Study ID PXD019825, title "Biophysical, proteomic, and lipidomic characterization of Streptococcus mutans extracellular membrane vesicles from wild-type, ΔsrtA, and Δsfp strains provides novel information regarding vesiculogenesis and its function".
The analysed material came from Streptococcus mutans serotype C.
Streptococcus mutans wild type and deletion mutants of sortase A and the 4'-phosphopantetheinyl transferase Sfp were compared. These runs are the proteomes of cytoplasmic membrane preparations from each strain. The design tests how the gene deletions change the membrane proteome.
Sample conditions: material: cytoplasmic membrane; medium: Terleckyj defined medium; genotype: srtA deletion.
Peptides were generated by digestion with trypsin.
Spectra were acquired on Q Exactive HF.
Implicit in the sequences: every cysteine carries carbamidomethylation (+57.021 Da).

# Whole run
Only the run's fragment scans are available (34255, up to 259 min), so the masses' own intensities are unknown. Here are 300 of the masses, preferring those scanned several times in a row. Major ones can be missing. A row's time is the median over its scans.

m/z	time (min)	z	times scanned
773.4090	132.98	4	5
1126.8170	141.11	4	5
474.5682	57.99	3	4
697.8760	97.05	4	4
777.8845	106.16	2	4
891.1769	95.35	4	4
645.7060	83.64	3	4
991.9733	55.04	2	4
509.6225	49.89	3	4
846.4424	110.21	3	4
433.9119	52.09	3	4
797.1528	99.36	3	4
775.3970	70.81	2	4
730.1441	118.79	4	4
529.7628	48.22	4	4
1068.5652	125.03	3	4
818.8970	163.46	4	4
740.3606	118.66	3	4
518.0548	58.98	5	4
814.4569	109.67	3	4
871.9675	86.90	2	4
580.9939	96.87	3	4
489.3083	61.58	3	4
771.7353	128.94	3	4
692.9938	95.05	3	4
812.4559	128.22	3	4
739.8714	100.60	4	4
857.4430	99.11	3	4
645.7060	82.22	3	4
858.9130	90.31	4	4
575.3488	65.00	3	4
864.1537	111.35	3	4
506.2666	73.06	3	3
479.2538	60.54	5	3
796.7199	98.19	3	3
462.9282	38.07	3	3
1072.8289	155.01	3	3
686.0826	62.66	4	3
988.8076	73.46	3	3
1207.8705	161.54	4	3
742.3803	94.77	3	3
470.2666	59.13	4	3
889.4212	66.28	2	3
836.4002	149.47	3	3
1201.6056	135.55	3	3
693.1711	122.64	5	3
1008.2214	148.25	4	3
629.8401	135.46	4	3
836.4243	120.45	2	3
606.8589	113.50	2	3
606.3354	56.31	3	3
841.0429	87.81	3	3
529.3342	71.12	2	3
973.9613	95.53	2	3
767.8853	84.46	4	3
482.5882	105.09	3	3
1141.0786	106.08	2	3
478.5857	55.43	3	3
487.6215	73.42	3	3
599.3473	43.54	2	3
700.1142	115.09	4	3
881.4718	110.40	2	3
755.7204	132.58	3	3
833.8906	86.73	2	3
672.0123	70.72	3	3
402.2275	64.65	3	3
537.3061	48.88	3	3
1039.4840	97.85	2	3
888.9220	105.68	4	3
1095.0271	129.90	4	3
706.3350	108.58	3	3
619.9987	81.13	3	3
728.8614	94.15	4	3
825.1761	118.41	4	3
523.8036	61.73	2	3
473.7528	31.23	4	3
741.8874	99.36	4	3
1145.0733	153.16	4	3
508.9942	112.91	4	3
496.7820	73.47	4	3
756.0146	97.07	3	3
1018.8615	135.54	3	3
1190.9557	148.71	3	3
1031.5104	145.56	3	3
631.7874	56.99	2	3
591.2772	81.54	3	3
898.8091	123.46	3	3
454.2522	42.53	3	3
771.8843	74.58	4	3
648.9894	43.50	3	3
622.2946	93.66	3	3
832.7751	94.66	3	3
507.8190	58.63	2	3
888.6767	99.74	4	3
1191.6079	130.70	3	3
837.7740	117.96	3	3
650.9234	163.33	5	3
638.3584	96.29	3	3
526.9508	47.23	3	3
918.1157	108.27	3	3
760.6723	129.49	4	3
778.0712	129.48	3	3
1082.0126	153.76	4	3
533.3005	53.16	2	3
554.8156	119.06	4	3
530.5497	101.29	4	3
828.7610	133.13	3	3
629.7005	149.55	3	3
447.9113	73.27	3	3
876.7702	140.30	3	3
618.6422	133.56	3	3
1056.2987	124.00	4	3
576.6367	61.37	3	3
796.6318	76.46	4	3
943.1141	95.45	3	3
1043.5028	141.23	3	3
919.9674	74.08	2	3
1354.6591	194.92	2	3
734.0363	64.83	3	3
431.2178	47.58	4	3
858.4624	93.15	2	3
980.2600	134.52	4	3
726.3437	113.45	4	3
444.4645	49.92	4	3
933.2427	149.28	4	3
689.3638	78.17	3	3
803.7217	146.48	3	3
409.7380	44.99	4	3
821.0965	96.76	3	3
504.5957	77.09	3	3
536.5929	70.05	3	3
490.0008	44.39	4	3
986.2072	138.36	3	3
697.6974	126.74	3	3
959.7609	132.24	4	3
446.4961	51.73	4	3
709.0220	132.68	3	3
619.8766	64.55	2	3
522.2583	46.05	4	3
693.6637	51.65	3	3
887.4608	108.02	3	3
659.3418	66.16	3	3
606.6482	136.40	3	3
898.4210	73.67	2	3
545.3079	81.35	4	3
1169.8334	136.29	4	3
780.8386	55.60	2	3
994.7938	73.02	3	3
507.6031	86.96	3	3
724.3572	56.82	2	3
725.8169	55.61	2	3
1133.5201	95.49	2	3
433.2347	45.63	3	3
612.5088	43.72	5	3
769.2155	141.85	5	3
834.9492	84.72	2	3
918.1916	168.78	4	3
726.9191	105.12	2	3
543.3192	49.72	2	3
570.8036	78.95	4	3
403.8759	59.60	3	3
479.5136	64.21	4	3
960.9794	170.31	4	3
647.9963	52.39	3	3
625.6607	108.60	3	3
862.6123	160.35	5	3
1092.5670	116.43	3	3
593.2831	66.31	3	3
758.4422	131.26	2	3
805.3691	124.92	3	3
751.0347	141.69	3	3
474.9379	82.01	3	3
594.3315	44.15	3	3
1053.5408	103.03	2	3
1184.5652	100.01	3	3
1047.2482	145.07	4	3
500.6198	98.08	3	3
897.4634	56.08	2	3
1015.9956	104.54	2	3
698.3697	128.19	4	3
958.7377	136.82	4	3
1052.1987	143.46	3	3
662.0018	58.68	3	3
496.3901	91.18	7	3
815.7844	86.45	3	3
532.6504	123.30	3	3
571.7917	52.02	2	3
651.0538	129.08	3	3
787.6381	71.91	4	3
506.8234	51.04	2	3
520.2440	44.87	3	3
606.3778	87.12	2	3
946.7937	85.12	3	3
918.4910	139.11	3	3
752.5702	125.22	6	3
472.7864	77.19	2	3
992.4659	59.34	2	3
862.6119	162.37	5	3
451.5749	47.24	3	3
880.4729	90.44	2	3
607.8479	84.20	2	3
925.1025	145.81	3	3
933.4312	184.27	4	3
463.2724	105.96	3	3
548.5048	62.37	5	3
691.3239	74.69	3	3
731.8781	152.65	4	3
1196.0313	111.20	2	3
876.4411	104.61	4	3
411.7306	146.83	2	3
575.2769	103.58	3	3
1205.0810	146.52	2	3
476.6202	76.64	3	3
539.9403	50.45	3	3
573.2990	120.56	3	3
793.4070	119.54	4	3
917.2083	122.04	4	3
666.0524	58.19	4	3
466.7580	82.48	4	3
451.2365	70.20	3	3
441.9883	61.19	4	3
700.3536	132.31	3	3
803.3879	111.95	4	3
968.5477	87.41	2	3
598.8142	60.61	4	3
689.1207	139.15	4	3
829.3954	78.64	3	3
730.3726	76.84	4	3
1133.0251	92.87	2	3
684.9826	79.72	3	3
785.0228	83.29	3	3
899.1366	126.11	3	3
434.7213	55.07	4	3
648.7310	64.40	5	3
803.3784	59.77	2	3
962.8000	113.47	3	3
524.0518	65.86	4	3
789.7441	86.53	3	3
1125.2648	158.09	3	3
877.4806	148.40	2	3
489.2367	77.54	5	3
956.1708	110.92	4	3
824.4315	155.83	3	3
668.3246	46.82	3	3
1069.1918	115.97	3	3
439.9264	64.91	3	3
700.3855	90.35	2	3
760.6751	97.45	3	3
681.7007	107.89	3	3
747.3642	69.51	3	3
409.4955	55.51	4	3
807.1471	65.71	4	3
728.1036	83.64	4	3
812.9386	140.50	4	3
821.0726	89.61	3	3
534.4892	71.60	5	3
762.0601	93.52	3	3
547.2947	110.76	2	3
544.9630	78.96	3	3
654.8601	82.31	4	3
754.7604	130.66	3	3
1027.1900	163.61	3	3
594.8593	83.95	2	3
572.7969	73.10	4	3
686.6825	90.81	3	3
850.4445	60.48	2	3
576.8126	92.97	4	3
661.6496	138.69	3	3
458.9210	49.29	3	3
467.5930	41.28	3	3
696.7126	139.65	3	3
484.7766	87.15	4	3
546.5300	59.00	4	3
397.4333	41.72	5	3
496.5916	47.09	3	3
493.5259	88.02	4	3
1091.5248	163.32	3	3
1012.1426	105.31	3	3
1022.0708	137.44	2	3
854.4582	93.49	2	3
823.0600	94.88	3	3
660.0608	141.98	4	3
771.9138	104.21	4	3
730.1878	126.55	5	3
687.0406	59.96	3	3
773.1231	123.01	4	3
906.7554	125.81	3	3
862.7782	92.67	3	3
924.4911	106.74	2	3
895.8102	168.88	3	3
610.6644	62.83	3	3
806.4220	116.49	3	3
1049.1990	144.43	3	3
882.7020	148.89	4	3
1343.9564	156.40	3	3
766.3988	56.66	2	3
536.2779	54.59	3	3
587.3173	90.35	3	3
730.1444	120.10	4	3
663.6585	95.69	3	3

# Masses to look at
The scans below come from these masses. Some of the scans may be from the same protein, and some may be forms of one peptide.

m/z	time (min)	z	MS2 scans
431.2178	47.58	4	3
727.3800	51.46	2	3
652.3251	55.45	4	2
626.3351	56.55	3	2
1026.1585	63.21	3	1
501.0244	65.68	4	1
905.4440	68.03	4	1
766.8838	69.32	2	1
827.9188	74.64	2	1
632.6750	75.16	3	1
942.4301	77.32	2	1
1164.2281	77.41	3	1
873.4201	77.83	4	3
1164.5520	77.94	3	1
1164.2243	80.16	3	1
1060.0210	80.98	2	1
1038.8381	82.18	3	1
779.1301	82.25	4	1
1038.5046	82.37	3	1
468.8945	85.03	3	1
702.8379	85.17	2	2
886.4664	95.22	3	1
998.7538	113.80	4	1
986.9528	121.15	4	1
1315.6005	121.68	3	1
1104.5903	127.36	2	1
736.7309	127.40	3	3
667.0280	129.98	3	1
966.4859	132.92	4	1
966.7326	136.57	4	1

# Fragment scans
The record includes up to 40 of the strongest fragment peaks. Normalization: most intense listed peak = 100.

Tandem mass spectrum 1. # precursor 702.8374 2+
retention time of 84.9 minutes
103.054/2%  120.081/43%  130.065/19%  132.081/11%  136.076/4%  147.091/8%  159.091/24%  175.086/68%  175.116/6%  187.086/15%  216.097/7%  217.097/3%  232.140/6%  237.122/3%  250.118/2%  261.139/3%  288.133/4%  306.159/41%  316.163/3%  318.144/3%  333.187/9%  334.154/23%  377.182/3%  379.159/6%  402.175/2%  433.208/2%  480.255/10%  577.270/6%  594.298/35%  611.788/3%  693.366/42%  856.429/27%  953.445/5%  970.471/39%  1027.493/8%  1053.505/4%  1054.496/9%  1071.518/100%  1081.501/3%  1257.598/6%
Peptide call: FWTNYVNFTGR (near certain, 99%)
Annotation: {"120.081": "Imm-F", "136.076": "Imm-Y", "159.091": "Imm-W", "175.116": "y1", "216.097": "internal-TN", "232.140": "y2", "288.133": "internal-WT", "306.159": "a2", "316.163": "y3-NH3", "333.187": "y3", "334.154": "b2", "377.182": "internal-NYV", "379.159": "internal-TNY", "402.175": "internal-WTN", "480.255": "y4", "577.270": "y5-NH3", "594.298": "y5", "693.366": "y6", "856.429": "y7", "953.445": "y8-NH3", "970.471": "y8", "1053.505": "y9-H2O", "1071.518": "y9", "1257.598": "y10"}

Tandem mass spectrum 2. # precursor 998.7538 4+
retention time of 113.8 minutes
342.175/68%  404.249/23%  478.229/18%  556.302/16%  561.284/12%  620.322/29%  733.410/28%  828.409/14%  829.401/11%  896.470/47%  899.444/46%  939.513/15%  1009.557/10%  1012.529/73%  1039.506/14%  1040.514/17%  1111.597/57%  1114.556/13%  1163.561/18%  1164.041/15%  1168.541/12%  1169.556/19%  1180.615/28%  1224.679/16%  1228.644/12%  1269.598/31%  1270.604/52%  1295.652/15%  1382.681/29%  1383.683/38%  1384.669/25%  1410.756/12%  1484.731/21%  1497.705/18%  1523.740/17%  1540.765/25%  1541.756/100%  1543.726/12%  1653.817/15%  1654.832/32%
Peptide call: KDIENEVAIVISGANISGIGKDDGVDSN[Deamidated]GNLYITDGSLK (very likely, 90%)
Annotation: {"404.249": "y4", "556.302": "b10^2+", "620.322": "y6", "733.410": "y7", "828.409": "b7", "896.470": "y8", "899.444": "b8", "1009.557": "y9", "1012.529": "b9", "1111.597": "b10", "1163.561": "y23^2+", "1180.615": "y11", "1224.679": "b11", "1295.652": "y12", "1382.681": "y13", "1383.683": "y13 isotope", "1384.669": "y28^2+", "1497.705": "y14"}

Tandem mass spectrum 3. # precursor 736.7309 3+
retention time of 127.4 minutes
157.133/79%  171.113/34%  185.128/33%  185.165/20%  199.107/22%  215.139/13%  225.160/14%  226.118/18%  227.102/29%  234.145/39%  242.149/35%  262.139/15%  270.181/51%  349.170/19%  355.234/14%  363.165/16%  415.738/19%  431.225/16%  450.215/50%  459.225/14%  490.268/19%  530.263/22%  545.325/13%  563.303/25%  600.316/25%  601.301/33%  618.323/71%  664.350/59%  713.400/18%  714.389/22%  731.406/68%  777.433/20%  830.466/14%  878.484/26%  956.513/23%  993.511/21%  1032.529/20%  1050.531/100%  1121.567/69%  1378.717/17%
Peptide call: QAYIAAIVSGLAGDTITITDSK (near certain, 99%)
Annotation: {"157.133": "internal-IA-CO", "171.113": "internal-GL", "185.128": "internal-IA", "215.139": "internal-TI", "234.145": "y2", "242.149": "internal-GLA", "349.170": "y3", "355.234": "internal-AAIV", "363.165": "b3", "431.225": "y8-NH3^2+", "450.215": "y4", "459.225": "b4-NH3", "530.263": "b5-NH3", "563.303": "y5", "600.316": "b6-H2O", "601.301": "b6-NH3", "618.323": "b6", "664.350": "y6", "713.400": "b7-H2O", "714.389": "b7-NH3", "731.406": "b7", "777.433": "y7", "830.466": "b8", "878.484": "y8", "956.513": "b10-H2O", "993.511": "y9", "1032.529": "y10-H2O", "1050.531": "y10", "1121.567": "y11", "1378.717": "y14"}

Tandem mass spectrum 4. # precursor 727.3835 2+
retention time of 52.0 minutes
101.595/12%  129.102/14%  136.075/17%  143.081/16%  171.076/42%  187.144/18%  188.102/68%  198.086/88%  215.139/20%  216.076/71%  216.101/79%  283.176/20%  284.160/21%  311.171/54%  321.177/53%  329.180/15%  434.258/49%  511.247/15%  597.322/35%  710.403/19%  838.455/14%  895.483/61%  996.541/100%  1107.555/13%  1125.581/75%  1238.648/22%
Peptide call: NTIETGGALYISSK (near certain, 99%)
Annotation: {"129.102": "y1-H2O", "136.075": "Imm-Y", "187.144": "internal-TI-CO", "188.102": "a2", "198.086": "b2-H2O", "215.139": "internal-TI", "216.101": "b2", "311.171": "b3-H2O", "321.177": "y3", "329.180": "b3", "434.258": "y4", "597.322": "y5", "710.403": "y6", "838.455": "y8", "895.483": "y9", "996.541": "y10", "1107.555": "y11-H2O", "1125.581": "y11", "1238.648": "y12"}

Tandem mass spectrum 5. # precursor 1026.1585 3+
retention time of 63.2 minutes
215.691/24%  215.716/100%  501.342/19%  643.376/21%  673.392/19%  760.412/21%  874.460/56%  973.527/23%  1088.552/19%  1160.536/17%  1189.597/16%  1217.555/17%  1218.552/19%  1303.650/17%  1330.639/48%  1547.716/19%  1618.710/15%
Peptide call: KSNVTISAEDDGIQAEDNTDVNSGDIQIK (very likely, 90%)
Annotation: {"501.342": "y4", "643.376": "b6", "673.392": "y6", "760.412": "y7", "874.460": "y8", "973.527": "y9", "1088.552": "y10", "1160.536": "b11", "1189.597": "y11", "1217.555": "b12", "1218.552": "b12 isotope", "1303.650": "y12", "1330.639": "b13", "1547.716": "y14"}

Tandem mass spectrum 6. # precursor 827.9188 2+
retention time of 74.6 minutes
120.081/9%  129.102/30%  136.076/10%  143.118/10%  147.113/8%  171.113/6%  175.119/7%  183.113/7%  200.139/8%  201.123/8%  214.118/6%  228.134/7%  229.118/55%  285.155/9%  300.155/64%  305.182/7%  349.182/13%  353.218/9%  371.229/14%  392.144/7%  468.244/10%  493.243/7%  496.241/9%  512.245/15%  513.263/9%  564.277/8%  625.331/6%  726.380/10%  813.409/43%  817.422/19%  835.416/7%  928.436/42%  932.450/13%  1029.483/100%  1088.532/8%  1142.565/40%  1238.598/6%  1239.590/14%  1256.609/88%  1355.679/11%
Peptide call: LDAVNLTDSTLYSSR (near certain, 99%)
Annotation: {"136.076": "Imm-Y", "143.118": "internal-AV-CO", "171.113": "internal-AV", "175.119": "y1", "200.139": "internal-NL-CO", "201.123": "a2", "214.118": "internal-VN", "228.134": "internal-NL", "229.118": "b2", "285.155": "internal-AVN", "300.155": "b3", "349.182": "y3", "496.241": "b5-NH3", "512.245": "y4", "513.263": "b5", "625.331": "y5", "726.380": "y6", "813.409": "y7", "928.436": "y8", "1029.483": "y9", "1142.565": "y10", "1238.598": "y11-H2O", "1239.590": "y11-NH3", "1256.609": "y11", "1355.679": "y12"}

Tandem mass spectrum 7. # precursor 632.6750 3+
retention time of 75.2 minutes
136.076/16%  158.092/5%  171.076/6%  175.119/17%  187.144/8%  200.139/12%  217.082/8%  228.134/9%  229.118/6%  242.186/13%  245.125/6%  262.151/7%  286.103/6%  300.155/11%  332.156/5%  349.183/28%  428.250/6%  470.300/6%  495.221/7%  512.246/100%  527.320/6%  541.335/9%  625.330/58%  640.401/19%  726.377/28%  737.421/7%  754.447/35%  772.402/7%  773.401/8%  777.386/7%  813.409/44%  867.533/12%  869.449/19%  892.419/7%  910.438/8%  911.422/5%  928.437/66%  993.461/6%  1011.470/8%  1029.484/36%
Against scan 6, this peptide measures about 241.18 Da heavier. The peaks in common include that scan's y1, y3, y4, y5, y6, y7, y8 and y9. Moved by the same mass: that scan's b2 to 470.300 (b4 here), b3 to 541.335 (b5 here), b5 to 754.447 (b7 here).
Peptide call: LKLDAVNLTDSTLYSSR (near certain, 99%)
Annotation: {"136.076": "Imm-Y", "158.092": "y1-NH3", "175.119": "y1", "200.139": "internal-NL-CO", "217.082": "internal-TD", "228.134": "internal-NL", "229.118": "internal-LD", "242.186": "b2", "245.125": "y2-NH3", "262.151": "y2", "300.155": "internal-LDA", "332.156": "y3-NH3", "349.183": "y3", "428.250": "internal-KLDA", "470.300": "b4", "495.221": "y4-NH3", "512.246": "y4", "541.335": "b5", "625.330": "y5", "640.401": "b6", "726.377": "y6", "737.421": "b7-NH3", "754.447": "b7", "813.409": "y7", "867.533": "b8", "928.437": "y8", "1011.470": "y9-H2O", "1029.484": "y9"}

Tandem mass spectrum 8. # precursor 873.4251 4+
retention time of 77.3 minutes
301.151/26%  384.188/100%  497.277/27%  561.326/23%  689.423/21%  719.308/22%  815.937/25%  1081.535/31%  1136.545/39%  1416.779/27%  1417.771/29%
Peptide call: SNVTISAEDDGIQAEDNTDVNSGDIQIKDSIVK (toss-up, 60%)
Annotation: {"301.151": "b3", "384.188": "b4-H2O", "497.277": "b5-H2O", "561.326": "y5", "689.423": "y6", "815.937": "y15^2+", "1136.545": "y21-NH3^2+", "1416.779": "y13", "1417.771": "y13 isotope"}

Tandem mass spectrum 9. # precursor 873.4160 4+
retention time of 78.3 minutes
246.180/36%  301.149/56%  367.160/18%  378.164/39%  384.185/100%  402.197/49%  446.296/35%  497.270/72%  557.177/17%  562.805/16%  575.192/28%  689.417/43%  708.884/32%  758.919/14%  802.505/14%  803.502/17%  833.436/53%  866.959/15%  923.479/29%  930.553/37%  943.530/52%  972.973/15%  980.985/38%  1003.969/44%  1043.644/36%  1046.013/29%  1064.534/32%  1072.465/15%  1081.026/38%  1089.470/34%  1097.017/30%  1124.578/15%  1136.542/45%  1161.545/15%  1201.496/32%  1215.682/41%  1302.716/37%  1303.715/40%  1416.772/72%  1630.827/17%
Peptide call: SNVTISAEDDGIQAEDNTDVNSGDIQIKDSIVK (very likely, 90%)
Annotation: {"246.180": "y2", "301.149": "b3", "384.185": "b4-H2O", "402.197": "b4", "446.296": "y4", "497.270": "b5-H2O", "689.417": "y6", "708.884": "y13^2+", "802.505": "y7", "923.479": "y17^2+", "930.553": "y8", "980.985": "y18^2+", "1043.644": "y9", "1081.026": "y20^2+", "1089.470": "b11", "1136.542": "y21-NH3^2+", "1215.682": "y11", "1302.716": "y12", "1303.715": "y12 isotope", "1416.772": "y13"}

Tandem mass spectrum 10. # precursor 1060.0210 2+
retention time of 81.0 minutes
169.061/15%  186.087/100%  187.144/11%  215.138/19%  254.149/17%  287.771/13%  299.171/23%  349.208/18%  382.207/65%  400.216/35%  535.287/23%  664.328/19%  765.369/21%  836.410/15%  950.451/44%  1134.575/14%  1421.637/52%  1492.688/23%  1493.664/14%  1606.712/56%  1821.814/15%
Peptide call: GQITINAGDDAINATEWTTK (near certain, 99%)
Annotation: {"169.061": "b2-NH3", "186.087": "b2", "187.144": "internal-IT-CO", "215.138": "internal-IT", "299.171": "b3", "349.208": "y3", "382.207": "b4-H2O", "400.216": "b4", "535.287": "y4", "664.328": "y5", "765.369": "y6", "836.410": "y7", "950.451": "y8", "1134.575": "y10", "1421.637": "y13", "1492.688": "y14", "1606.712": "y15"}

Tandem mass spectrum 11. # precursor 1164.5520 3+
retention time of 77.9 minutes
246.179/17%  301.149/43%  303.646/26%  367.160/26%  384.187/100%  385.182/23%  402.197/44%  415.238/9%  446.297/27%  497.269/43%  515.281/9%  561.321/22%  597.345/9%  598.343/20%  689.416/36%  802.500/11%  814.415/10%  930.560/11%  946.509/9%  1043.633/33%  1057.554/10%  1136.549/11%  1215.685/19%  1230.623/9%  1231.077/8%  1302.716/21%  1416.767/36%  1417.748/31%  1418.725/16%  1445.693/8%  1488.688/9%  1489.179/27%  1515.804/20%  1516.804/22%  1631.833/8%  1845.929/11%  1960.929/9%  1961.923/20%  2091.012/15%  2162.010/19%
Against scan 9, this peptide measures about 1.00 Da heavier. The peaks in common include that scan's y2, y4, y6, y7, y8, y9, y11 and y12. Moved by the same mass: that scan's y13 to 1417.748.
Peptide call: SNVTISAEDDGIQAEDNTDVN[Deamidated]SGDIQIKDSIVK (very likely, 95%)
Annotation: {"246.179": "y2", "301.149": "b3", "384.187": "b4-H2O", "402.197": "b4", "446.297": "y4", "497.269": "b5-H2O", "515.281": "b5", "561.321": "y5", "689.416": "y6", "802.500": "y7", "930.560": "y8", "1043.633": "y9", "1136.549": "y21-H2O^2+", "1215.685": "y11", "1230.623": "y23^2+", "1302.716": "y12", "1417.748": "y13", "1445.693": "y27^2+", "1489.179": "y28^2+", "1516.804": "y14", "1631.833": "y15", "2091.012": "y19", "2162.010": "y20"}

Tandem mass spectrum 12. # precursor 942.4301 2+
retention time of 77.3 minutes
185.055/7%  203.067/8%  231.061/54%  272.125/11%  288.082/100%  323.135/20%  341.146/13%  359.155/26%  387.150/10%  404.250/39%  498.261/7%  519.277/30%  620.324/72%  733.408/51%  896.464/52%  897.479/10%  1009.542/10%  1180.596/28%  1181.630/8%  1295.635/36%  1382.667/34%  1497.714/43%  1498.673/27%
Compared with scan 2, this peptide measures about 2108.14 Da lighter. Recurring here: scan 2's y4, y6, y7, y8, y9, y12, y13 and y14.
Peptide call: DDGVDSN[Deamidated]GNLYITDGSLK (very likely, 85%); alternatively DDGVDSNGN[Deamidated]LYITDGSLK (long shot, 10%)
These differ only in where the modification sits.
Annotation for the leading candidate: {"203.067": "a2", "231.061": "b2", "272.125": "internal-DGV", "288.082": "b3", "359.155": "a4", "387.150": "b4", "404.250": "y4", "519.277": "y5", "620.324": "y6", "733.408": "y7", "896.464": "y8", "1009.542": "y9", "1295.635": "y12", "1382.667": "y13", "1497.714": "y14"}

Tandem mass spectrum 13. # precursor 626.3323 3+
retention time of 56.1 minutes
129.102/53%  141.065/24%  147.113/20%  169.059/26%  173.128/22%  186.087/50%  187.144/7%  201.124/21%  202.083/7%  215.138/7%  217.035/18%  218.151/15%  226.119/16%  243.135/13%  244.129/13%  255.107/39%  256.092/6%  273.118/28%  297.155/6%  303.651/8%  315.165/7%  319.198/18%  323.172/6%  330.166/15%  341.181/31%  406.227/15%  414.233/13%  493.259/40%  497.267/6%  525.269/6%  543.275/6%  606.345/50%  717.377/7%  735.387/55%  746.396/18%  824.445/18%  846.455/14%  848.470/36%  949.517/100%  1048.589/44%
Peptide call: ANSLEADKVTLELSSTAK (near certain, 99%)
Annotation: {"129.102": "y1-H2O", "147.113": "y1", "169.059": "b2-NH3", "186.087": "b2", "187.144": "internal-TL-CO", "201.124": "y2-NH3", "202.083": "internal-NS", "215.138": "internal-TL", "218.151": "y2", "243.135": "internal-LE", "244.129": "internal-DK", "255.107": "b3-H2O", "256.092": "b3-NH3", "273.118": "b3", "297.155": "internal-NSL-H2O", "315.165": "internal-NSL", "319.198": "y3", "330.166": "internal-SLE", "406.227": "y4", "414.233": "internal-ADKV", "493.259": "y5", "606.345": "y6", "717.377": "y7-H2O", "735.387": "y7", "746.396": "y14^2+", "846.455": "y16^2+", "848.470": "y8", "949.517": "y9", "1048.589": "y10"}

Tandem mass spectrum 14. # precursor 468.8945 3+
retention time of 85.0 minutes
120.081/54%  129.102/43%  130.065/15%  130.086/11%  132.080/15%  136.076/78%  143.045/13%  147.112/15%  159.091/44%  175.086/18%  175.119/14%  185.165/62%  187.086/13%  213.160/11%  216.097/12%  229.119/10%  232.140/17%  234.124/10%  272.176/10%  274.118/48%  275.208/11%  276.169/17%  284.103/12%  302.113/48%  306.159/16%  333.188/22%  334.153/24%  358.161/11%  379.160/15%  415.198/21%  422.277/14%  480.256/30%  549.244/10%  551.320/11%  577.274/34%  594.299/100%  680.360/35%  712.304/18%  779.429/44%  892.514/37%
Same neutral mass as scan 1, at another charge and at about the same time. Recurring here: scan 1's b2, y1, y2, y3, y4 and y5.
Peptide call: FWTNYVNFTGR (near certain, 99%)
Annotation: {"120.081": "Imm-F", "136.076": "Imm-Y", "159.091": "Imm-W", "175.119": "y1", "216.097": "internal-TN", "232.140": "y2", "306.159": "a2", "333.188": "y3", "334.153": "b2", "379.160": "internal-TNY", "480.256": "y4", "549.244": "b4", "577.274": "y5-NH3", "594.299": "y5", "712.304": "b5"}
Probable second peptide in the scan: VIDWLVEEFKK [z=3] - y1 147.112, b2 213.160, y2 275.208, y3 422.277, y4 551.320, y5 680.360, y6 779.429, y7 892.514

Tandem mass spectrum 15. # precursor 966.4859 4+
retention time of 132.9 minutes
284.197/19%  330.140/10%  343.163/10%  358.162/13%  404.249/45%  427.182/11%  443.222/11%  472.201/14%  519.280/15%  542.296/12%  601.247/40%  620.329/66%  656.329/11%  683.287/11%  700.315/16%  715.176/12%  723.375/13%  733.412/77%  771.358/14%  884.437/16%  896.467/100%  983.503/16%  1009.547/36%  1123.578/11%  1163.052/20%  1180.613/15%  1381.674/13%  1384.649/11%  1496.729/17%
Relative to scan 2, this peptide measures about 129.07 Da lighter. The peaks in common include scan 2's y4, y6, y7, y8, y9 and y11.
Peptide call: DIENEVAIVISGANISGIGKDDGVDSNGNLYITDGSLK (very likely, 90%)
Annotation: {"284.197": "internal-VAI", "330.140": "internal-SGAN", "343.163": "internal-NEV", "358.162": "b3", "404.249": "y4", "472.201": "b4", "519.280": "y5", "601.247": "b5", "620.329": "y6", "683.287": "b6-NH3", "700.315": "b6", "733.412": "y7", "771.358": "b7", "884.437": "b8", "896.467": "y8", "983.503": "b9", "1009.547": "y9", "1123.578": "y10", "1163.052": "y23^2+", "1180.613": "y11", "1381.674": "y13", "1496.729": "y14"}

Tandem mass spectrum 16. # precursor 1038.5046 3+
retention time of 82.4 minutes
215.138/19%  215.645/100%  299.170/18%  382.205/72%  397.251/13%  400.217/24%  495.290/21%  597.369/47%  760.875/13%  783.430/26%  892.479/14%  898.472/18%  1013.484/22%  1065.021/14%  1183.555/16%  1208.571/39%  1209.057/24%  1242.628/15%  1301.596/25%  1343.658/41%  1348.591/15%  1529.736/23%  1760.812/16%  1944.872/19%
Relative to scan 10, this peptide measures about 994.46 Da heavier. Recurring here: that scan's b3 and b4. Shifted by that mass: scan 10's y3 to 1343.658 (y12 here), y4 to 1529.736 (y13 here).
Peptide call: GQITINAGDDAINATEWTTKDDADLSHLK (very likely, 90%)
Annotation: {"215.138": "internal-IT", "299.170": "b3", "382.205": "b4-H2O", "397.251": "y3", "400.217": "b4", "495.290": "b5-H2O", "597.369": "y5", "783.430": "y7", "1013.484": "y9", "1065.021": "y19^2+", "1208.571": "y22^2+", "1242.628": "y11", "1343.658": "y12", "1529.736": "y13"}

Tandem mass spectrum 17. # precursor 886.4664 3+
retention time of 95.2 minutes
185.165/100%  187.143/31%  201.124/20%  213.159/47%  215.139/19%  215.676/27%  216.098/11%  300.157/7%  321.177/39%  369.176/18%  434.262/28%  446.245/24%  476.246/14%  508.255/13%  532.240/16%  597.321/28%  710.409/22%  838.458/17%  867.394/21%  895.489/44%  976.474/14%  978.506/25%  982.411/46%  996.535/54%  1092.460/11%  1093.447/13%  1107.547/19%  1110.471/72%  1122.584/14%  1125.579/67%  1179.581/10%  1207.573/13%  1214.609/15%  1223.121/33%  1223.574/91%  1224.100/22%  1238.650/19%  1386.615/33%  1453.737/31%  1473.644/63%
Against scan 4, this peptide measures about 1203.62 Da heavier. Shared peaks include that scan's y4, y5, y6, y8, y9, y10, y11 and y12.
Peptide call: VLSDSSISSSLKNTIETGGALYISSK (very likely, 90%)
Annotation: {"185.165": "a2", "187.143": "internal-TI-CO", "201.124": "internal-LS", "213.159": "b2", "215.139": "internal-TI", "216.098": "internal-NT", "321.177": "y3", "434.262": "y4", "597.321": "y5", "710.409": "y6", "838.458": "y8", "895.489": "y9", "978.506": "y19^2+", "996.535": "y10", "1125.579": "y11", "1214.609": "y24-NH3^2+", "1223.121": "y24^2+", "1238.650": "y12", "1453.737": "y14"}

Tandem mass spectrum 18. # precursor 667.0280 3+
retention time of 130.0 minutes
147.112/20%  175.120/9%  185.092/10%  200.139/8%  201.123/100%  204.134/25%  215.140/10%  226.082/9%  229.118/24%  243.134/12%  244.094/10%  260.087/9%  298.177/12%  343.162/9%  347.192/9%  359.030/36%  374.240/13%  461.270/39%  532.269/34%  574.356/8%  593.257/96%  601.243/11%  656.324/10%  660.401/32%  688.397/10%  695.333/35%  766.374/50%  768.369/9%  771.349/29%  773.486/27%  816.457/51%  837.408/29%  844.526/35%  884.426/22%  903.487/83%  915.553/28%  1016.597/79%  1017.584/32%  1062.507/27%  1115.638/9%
Against scan 15, the neutral mass is about 1863.85 Da lighter. Recurring here: scan 15's b5, b7 and b8.
Peptide call: DIENEVAIVISGANISGIGK (near certain, 99%)
Annotation: {"147.112": "y1", "201.123": "a2", "204.134": "y2", "229.118": "b2", "343.162": "internal-NEV", "374.240": "y4", "461.270": "y5", "574.356": "y6", "601.243": "b5", "688.397": "y7", "771.349": "b7", "816.457": "y9", "884.426": "b8", "903.487": "y10", "1115.638": "y12"}
Probable second peptide in the scan: IGYNLELSGDVAAYGQAEK [z=3] - y3 347.192, y5 532.269, y6 695.333, y7 766.374, y8 837.408, b10 1062.507

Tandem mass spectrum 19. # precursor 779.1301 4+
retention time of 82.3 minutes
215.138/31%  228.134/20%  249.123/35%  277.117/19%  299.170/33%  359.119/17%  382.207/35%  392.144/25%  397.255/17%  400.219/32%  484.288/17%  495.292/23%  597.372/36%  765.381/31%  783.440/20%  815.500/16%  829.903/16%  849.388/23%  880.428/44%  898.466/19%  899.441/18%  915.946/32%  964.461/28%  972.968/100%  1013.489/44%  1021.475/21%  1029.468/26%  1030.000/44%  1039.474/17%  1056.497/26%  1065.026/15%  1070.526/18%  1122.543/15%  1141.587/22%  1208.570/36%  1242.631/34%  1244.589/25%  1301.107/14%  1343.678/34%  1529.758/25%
Same neutral mass as scan 16, in a different charge state and at about the same time. Shared peaks include scan 16's y5, y7, y9, y11, y12, y13, y19^2+ and y22^2+.
Peptide call: GQITINAGDDAINATEWTTKDDADLSHLK (near certain, 99%)
Annotation: {"215.138": "internal-IT", "228.134": "internal-IN", "299.170": "b3", "359.119": "internal-AGDD", "382.207": "b4-H2O", "397.255": "y3", "400.219": "b4", "484.288": "y4", "495.292": "b5-H2O", "597.372": "y5", "765.381": "y13^2+", "783.440": "y7", "829.903": "y14^2+", "880.428": "y15^2+", "898.466": "y8", "915.946": "y16^2+", "964.461": "y17-NH3^2+", "972.968": "y17^2+", "1013.489": "y9", "1039.474": "b11-NH3", "1056.497": "b11", "1065.026": "y19^2+", "1122.543": "y20^2+", "1141.587": "y10", "1208.570": "y22^2+", "1242.631": "y11", "1301.107": "y24^2+", "1343.678": "y12", "1529.758": "y13"}

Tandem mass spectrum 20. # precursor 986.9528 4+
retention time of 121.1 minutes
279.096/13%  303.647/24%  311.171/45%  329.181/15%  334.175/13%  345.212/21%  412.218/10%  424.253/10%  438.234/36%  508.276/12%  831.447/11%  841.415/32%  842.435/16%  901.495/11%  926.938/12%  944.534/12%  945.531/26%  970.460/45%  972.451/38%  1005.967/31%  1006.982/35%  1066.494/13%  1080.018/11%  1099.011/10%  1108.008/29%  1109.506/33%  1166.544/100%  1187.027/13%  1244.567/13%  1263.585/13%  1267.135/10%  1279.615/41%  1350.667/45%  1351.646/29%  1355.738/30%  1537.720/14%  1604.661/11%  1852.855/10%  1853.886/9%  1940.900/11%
Peptide call: IQSITDYSSAIDYDGTGFASGGTTWAIGHMGFAQGFSK (very likely, 90%)
Annotation: {"279.096": "internal-DY", "311.171": "b3-H2O", "329.181": "b3", "424.253": "b4-H2O", "438.234": "y4", "841.415": "y8", "926.938": "y18^2+", "970.460": "y19^2+", "972.451": "y9", "1005.967": "y20^2+", "1066.494": "b10", "1099.011": "y22-H2O^2+", "1108.008": "y22^2+", "1109.506": "y10", "1166.544": "y11", "1187.027": "y24^2+", "1244.567": "y25^2+", "1279.615": "y12", "1350.667": "y13", "1852.855": "y18"}

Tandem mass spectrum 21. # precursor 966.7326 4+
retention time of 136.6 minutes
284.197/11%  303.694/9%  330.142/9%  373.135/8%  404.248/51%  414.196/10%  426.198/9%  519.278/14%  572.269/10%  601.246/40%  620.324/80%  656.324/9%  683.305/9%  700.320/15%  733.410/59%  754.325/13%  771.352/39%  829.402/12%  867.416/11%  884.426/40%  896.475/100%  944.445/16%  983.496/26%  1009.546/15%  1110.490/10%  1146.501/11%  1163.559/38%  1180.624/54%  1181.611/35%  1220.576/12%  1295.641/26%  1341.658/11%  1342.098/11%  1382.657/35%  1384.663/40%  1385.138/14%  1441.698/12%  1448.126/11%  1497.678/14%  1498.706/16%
Compared with scan 15, this peptide measures about 0.99 Da heavier. Shared peaks include scan 15's b9, y4, y5, y6, y7, y8, y9 and y11. Shifted by that mass, divided by the ion's charge: scan 15's y13 to 1382.657, y23^2+ to 1163.559.
Peptide call: DIENEVAIVISGANISGIGKDDGVDSN[Deamidated]GNLYITDGSLK (likely, 80%); alternatively DIENEVAIVISGANISGIGKDDGVDSNGN[Deamidated]LYITDGSLK (long shot, 5%)
These differ only in where the modification sits.
Annotation for the leading candidate: {"284.197": "internal-VAI", "330.142": "internal-SGAN", "373.135": "internal-ENE", "404.248": "y4", "414.196": "internal-NEVA", "519.278": "y5", "601.246": "b5", "620.324": "y6", "700.320": "b6", "733.410": "y7", "754.325": "b7-NH3", "771.352": "b7", "867.416": "b8-NH3", "884.426": "b8", "896.475": "y8", "983.496": "b9", "1009.546": "y9", "1163.559": "y23^2+", "1180.624": "y11", "1295.641": "y12", "1382.657": "y13", "1384.663": "y28^2+", "1497.678": "y14"}

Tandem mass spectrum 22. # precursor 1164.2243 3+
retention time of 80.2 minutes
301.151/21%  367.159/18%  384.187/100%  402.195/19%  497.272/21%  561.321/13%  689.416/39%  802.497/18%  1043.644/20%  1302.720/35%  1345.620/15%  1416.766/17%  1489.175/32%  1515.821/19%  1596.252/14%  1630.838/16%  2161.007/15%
The same neutral mass as scan 9, at another charge, but 2 min later. Shared peaks include that scan's b3, b4, y6, y7, y9, y12 and y13.
Peptide call: SNVTISAEDDGIQAEDNTDVNSGDIQIKDSIVK (very likely, 90%)
Annotation: {"301.151": "b3", "384.187": "b4-H2O", "402.195": "b4", "497.272": "b5-H2O", "561.321": "y5", "689.416": "y6", "802.497": "y7", "1043.644": "y9", "1302.720": "y12", "1416.766": "y13", "1515.821": "y14", "1630.838": "y15"}

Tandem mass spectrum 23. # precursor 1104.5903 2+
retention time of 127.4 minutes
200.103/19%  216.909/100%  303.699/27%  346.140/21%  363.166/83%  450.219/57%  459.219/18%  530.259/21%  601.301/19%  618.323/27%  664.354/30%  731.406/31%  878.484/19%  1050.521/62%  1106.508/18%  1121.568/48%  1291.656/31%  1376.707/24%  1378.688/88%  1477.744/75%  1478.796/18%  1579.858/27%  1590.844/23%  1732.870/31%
Same neutral mass as scan 3, in a different charge state and at about the same time. Shared peaks include that scan's b6, b7, y4, y6, y8, y10, y11 and y14.
Peptide call: QAYIAAIVSGLAGDTITITDSK (near certain, 99%)
Annotation: {"200.103": "b2", "346.140": "b3-NH3", "363.166": "b3", "450.219": "y4", "459.219": "b4-NH3", "530.259": "b5-NH3", "601.301": "b6-NH3", "618.323": "b6", "664.354": "y6", "731.406": "b7", "878.484": "y8", "1050.521": "y10", "1121.568": "y11", "1291.656": "y13", "1378.688": "y14", "1590.844": "y16"}

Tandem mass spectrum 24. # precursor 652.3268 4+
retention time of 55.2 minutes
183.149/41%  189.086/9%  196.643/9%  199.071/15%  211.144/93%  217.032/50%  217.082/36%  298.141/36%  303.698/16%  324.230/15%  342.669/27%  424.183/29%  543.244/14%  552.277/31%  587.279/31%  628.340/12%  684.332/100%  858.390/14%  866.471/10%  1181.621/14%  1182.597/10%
Peptide call: DTVPLLPNGHHPAFPGNGTPPNDKN (toss-up, 60%)
Annotation: {"183.149": "internal-PL-CO", "189.086": "a2", "199.071": "b2-H2O", "211.144": "internal-PL", "217.082": "b2", "298.141": "b3-H2O", "324.230": "internal-PLL", "342.669": "y6^2+", "424.183": "internal-PPND", "543.244": "internal-PNGHH", "552.277": "internal-PPNDK", "587.279": "y5", "684.332": "y6"}

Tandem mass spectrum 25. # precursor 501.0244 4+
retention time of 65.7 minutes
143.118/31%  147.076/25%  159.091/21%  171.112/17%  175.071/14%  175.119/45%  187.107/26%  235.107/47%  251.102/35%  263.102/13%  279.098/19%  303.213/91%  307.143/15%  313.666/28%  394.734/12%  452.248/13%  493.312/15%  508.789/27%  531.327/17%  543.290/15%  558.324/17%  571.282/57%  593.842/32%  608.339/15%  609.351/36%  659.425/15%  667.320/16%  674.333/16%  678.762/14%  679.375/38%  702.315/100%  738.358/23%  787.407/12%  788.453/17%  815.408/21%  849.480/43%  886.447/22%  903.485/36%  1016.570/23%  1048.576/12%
Peptide call: DIENEVAIVISGANISGIGK with an M+2 precursor (toss-up, 60%)
Annotation: {"187.107": "y2-NH3", "452.248": "y10^2+", "508.789": "y11^2+", "558.324": "y12^2+", "903.485": "y10", "1016.570": "y11"}

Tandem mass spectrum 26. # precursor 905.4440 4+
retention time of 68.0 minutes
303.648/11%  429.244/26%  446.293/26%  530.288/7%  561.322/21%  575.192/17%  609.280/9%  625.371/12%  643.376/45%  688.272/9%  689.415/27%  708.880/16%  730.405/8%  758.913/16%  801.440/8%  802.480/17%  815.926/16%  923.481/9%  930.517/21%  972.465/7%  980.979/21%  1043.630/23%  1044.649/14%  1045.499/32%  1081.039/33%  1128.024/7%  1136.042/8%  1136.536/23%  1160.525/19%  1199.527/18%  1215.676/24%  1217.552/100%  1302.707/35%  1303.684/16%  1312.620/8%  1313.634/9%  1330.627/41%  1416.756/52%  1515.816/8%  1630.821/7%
Relative to scan 22, this peptide measures about 128.10 Da heavier. The peaks in common include that scan's y5, y6, y7, y9, y12, y13, y14 and y15. Shifted by that mass: scan 22's b3 to 429.244 (b4 here), b4 to 530.288 (b5 here).
Peptide call: KSNVTISAEDDGIQAEDNTDVNSGDIQIKDSIVK (near certain, 99%)
Annotation: {"429.244": "b4", "446.293": "y4", "530.288": "b5", "561.322": "y5", "609.280": "b12^2+", "625.371": "b6-H2O", "643.376": "b6", "689.415": "y6", "708.880": "y13^2+", "730.405": "b7", "801.440": "b8", "802.480": "y7", "815.926": "y15^2+", "923.481": "y17^2+", "972.465": "y18-NH3^2+", "980.979": "y18^2+", "1043.630": "y9", "1045.499": "b10", "1081.039": "y20^2+", "1136.042": "y21-H2O^2+", "1136.536": "y21-NH3^2+", "1160.525": "b11", "1199.527": "b12-H2O", "1215.676": "y11", "1217.552": "b12", "1302.707": "y12", "1312.620": "b13-H2O", "1313.634": "b13-NH3", "1330.627": "b13", "1416.756": "y13", "1515.816": "y14", "1630.821": "y15"}

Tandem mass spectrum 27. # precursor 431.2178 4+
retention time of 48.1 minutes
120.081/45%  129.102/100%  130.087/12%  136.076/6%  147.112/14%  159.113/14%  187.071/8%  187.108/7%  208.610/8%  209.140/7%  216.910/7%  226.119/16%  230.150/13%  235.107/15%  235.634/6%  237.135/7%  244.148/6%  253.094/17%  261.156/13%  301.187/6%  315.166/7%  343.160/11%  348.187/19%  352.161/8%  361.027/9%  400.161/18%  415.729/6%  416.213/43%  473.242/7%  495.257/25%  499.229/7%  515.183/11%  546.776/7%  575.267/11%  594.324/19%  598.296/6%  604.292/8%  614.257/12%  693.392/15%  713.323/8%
Peptide call: TKADVDFDHVVFSNK (near certain, 99%)
Annotation: {"120.081": "Imm-F", "129.102": "y1-H2O", "130.087": "y1-NH3", "147.112": "y1", "187.071": "internal-AD", "208.610": "b4^2+", "209.140": "internal-HV-CO", "230.150": "b2", "235.107": "internal-FS", "237.135": "internal-HV", "253.094": "internal-DH", "261.156": "y2", "301.187": "b3", "315.166": "internal-KAD", "348.187": "y3", "352.161": "internal-DHV", "400.161": "internal-FDH", "415.729": "y7^2+", "416.213": "b4", "473.242": "y8^2+", "495.257": "y4", "499.229": "internal-FDHV", "546.776": "y9^2+", "594.324": "y5", "604.292": "y10^2+", "693.392": "y6"}

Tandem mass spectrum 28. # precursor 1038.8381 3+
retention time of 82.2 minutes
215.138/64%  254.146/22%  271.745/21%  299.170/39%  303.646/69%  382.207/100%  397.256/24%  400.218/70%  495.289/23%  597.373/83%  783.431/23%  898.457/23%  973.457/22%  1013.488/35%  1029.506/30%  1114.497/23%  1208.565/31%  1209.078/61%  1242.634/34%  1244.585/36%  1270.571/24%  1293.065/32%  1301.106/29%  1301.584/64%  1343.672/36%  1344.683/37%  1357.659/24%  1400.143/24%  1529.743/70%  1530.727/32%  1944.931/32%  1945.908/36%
Peptide call: GQITINAGDDAINATEWTTKDDADLSHLK with an M+1 precursor (very likely, 95%)
Annotation: {"215.138": "internal-IT", "299.170": "b3", "382.207": "b4-H2O", "397.256": "y3", "400.218": "b4", "495.289": "b5-H2O", "597.373": "y5", "783.431": "y7", "898.457": "y8", "1013.488": "y9", "1029.506": "y18^2+", "1208.565": "y22^2+", "1242.634": "y11", "1301.106": "y24^2+", "1343.672": "y12", "1344.683": "y12 isotope", "1357.659": "y25^2+", "1529.743": "y13", "1944.931": "y17"}

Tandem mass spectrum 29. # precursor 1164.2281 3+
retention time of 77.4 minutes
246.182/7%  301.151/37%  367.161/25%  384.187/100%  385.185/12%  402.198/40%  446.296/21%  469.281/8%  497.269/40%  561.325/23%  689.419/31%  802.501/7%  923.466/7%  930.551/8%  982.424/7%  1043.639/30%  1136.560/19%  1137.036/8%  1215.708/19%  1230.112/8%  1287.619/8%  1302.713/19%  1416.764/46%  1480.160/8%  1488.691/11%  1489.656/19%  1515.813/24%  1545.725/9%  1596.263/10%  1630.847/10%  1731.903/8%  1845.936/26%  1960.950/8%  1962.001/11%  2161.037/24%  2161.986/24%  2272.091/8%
The same precursor as scan 22, but 3 min earlier. Recurring here: scan 22's y5, y6, y7, y9, y12, y13, y14 and y15.
Peptide call: SNVTISAEDDGIQAEDNTDVNSGDIQIKDSIVK (near certain, 99%)
Annotation: {"246.182": "y2", "301.151": "b3", "384.187": "b4-H2O", "402.198": "b4", "446.296": "y4", "497.269": "b5-H2O", "561.325": "y5", "689.419": "y6", "802.501": "y7", "923.466": "y17^2+", "930.551": "y8", "1043.639": "y9", "1136.560": "y21-NH3^2+", "1215.708": "y11", "1230.112": "y23^2+", "1287.619": "y24^2+", "1302.713": "y12", "1416.764": "y13", "1480.160": "y28-NH3^2+", "1488.691": "y28^2+", "1515.813": "y14", "1630.847": "y15", "1731.903": "y16", "1845.936": "y17", "1960.950": "y18", "2161.037": "y20", "2272.091": "y21-NH3"}

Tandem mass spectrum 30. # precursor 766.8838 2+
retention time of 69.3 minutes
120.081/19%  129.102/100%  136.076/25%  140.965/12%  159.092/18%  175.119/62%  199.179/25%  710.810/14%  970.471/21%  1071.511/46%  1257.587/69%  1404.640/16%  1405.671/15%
Against scan 1, the neutral mass is about 128.09 Da heavier. The peaks in common include scan 1's y1, y8, y9 and y10.
Peptide call: KFWTNYVNFTGR (very likely, 90%)
Annotation: {"120.081": "Imm-F", "136.076": "Imm-Y", "159.092": "Imm-W", "175.119": "y1", "970.471": "y8", "1071.511": "y9", "1257.587": "y10"}

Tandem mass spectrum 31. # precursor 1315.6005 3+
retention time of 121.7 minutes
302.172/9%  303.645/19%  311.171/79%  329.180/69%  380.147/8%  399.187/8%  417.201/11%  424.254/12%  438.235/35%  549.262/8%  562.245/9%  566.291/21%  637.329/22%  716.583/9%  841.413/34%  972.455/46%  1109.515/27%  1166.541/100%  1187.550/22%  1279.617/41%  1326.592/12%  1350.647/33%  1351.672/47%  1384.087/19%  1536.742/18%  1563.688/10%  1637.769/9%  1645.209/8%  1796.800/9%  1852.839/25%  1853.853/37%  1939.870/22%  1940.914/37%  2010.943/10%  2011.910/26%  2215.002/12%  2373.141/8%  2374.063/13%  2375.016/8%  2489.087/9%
The same neutral mass as scan 20, at another charge. The peaks in common include that scan's b3, y4, y8, y9, y10, y11, y12 and y13.
Peptide call: IQSITDYSSAIDYDGTGFASGGTTWAIGHMGFAQGFSK (very likely, 90%)
Annotation: {"302.172": "internal-SIT", "311.171": "b3-H2O", "329.180": "b3", "380.147": "internal-TDY", "424.254": "b4-H2O", "438.235": "y4", "549.262": "y5-NH3", "566.291": "y5", "637.329": "y6", "841.413": "y8", "972.455": "y9", "1109.515": "y10", "1166.541": "y11", "1279.617": "y12", "1350.647": "y13", "1536.742": "y14", "1637.769": "y15", "2010.943": "y20", "2215.002": "y22", "2373.141": "y24"}

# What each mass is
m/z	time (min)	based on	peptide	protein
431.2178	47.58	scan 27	TKADVDFDHVVFSNK	Carbohydrate-binding domain-containing protein (Q8DWI5)
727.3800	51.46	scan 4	NTIETGGALYISSK	Carbohydrate-binding domain-containing protein (Q8DWI5)
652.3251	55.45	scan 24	DTVPLLPNGHHPAFPGNGTPPNDKN (uncertain)	Carbohydrate-binding domain-containing protein (Q8DWI5), if the peptide is right
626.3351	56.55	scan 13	ANSLEADKVTLELSSTAK	Carbohydrate-binding domain-containing protein (Q8DWI5)
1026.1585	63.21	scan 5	KSNVTISAEDDGIQAEDNTDVNSGDIQIK	Carbohydrate-binding domain-containing protein (Q8DWI5)
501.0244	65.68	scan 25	DIENEVAIVISGANISGIGK with an M+2 precursor (uncertain)	Carbohydrate-binding domain-containing protein (Q8DWI5), if the peptide is right
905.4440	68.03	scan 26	KSNVTISAEDDGIQAEDNTDVNSGDIQIKDSIVK	Carbohydrate-binding domain-containing protein (Q8DWI5)
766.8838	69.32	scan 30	KFWTNYVNFTGR	DUF805 domain-containing protein (A0AAX1K090)
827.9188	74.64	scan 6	LDAVNLTDSTLYSSR	Carbohydrate-binding domain-containing protein (Q8DWI5)
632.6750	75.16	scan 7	LKLDAVNLTDSTLYSSR	Carbohydrate-binding domain-containing protein (Q8DWI5)
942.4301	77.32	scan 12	DDGVDSN[Deamidated]GNLYITDGSLK (site uncertain)	Carbohydrate-binding domain-containing protein (Q8DWI5)
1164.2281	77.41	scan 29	SNVTISAEDDGIQAEDNTDVNSGDIQIKDSIVK	Carbohydrate-binding domain-containing protein (Q8DWI5)
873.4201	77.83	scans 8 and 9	SNVTISAEDDGIQAEDNTDVNSGDIQIKDSIVK	Carbohydrate-binding domain-containing protein (Q8DWI5)
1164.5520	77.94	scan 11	SNVTISAEDDGIQAEDNTDVN[Deamidated]SGDIQIKDSIVK	Carbohydrate-binding domain-containing protein (Q8DWI5)
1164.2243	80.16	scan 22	SNVTISAEDDGIQAEDNTDVNSGDIQIKDSIVK	Carbohydrate-binding domain-containing protein (Q8DWI5)
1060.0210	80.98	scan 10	GQITINAGDDAINATEWTTK	Carbohydrate-binding domain-containing protein (Q8DWI5)
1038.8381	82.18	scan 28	GQITINAGDDAINATEWTTKDDADLSHLK with an M+1 precursor	Carbohydrate-binding domain-containing protein (Q8DWI5)
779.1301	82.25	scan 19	GQITINAGDDAINATEWTTKDDADLSHLK	Carbohydrate-binding domain-containing protein (Q8DWI5)
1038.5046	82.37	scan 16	GQITINAGDDAINATEWTTKDDADLSHLK	Carbohydrate-binding domain-containing protein (Q8DWI5)
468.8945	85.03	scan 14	FWTNYVNFTGR	DUF805 domain-containing protein (A0AAX1K090)
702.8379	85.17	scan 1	FWTNYVNFTGR	DUF805 domain-containing protein (A0AAX1K090)
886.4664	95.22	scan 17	VLSDSSISSSLKNTIETGGALYISSK	Carbohydrate-binding domain-containing protein (Q8DWI5)
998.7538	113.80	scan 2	KDIENEVAIVISGANISGIGKDDGVDSN[Deamidated]GNLYITDGSLK	Carbohydrate-binding domain-containing protein (Q8DWI5)
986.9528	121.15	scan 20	IQSITDYSSAIDYDGTGFASGGTTWAIGHMGFAQGFSK	Carbohydrate-binding domain-containing protein (Q8DWI5)
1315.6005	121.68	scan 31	IQSITDYSSAIDYDGTGFASGGTTWAIGHMGFAQGFSK	Carbohydrate-binding domain-containing protein (Q8DWI5)
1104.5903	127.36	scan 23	QAYIAAIVSGLAGDTITITDSK	Carbohydrate-binding domain-containing protein (Q8DWI5)
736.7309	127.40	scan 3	QAYIAAIVSGLAGDTITITDSK	Carbohydrate-binding domain-containing protein (Q8DWI5)
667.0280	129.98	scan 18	DIENEVAIVISGANISGIGK	Carbohydrate-binding domain-containing protein (Q8DWI5)
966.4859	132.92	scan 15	DIENEVAIVISGANISGIGKDDGVDSNGNLYITDGSLK	Carbohydrate-binding domain-containing protein (Q8DWI5)
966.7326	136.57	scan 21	DIENEVAIVISGANISGIGKDDGVDSN[Deamidated]GNLYITDGSLK (site uncertain)	Carbohydrate-binding domain-containing protein (Q8DWI5)

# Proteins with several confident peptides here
- Scans 1, 14 and 30: 2 peptides of DUF805 domain-containing protein (IGS65_004860, A0AAX1K090). These scans cover residues 7-18 of its 208 residues.
- Scans 2, 3, 4, 5, 6, 7, 9, 10, 11, 12, 13, 15, 16, 17, 18, 19, 20, 21, 22, 23, 26, 27, 28, 29 and 31: 17 peptides of Carbohydrate-binding domain-containing protein (SMU_63c, Q8DWI5). These scans cover residues 229-245, 251-276, 293-310, 323-356, 397-425, 429-505, 509-530 and 537-551 of its 613 residues. Scans 8, 24 and 25 may belong here too.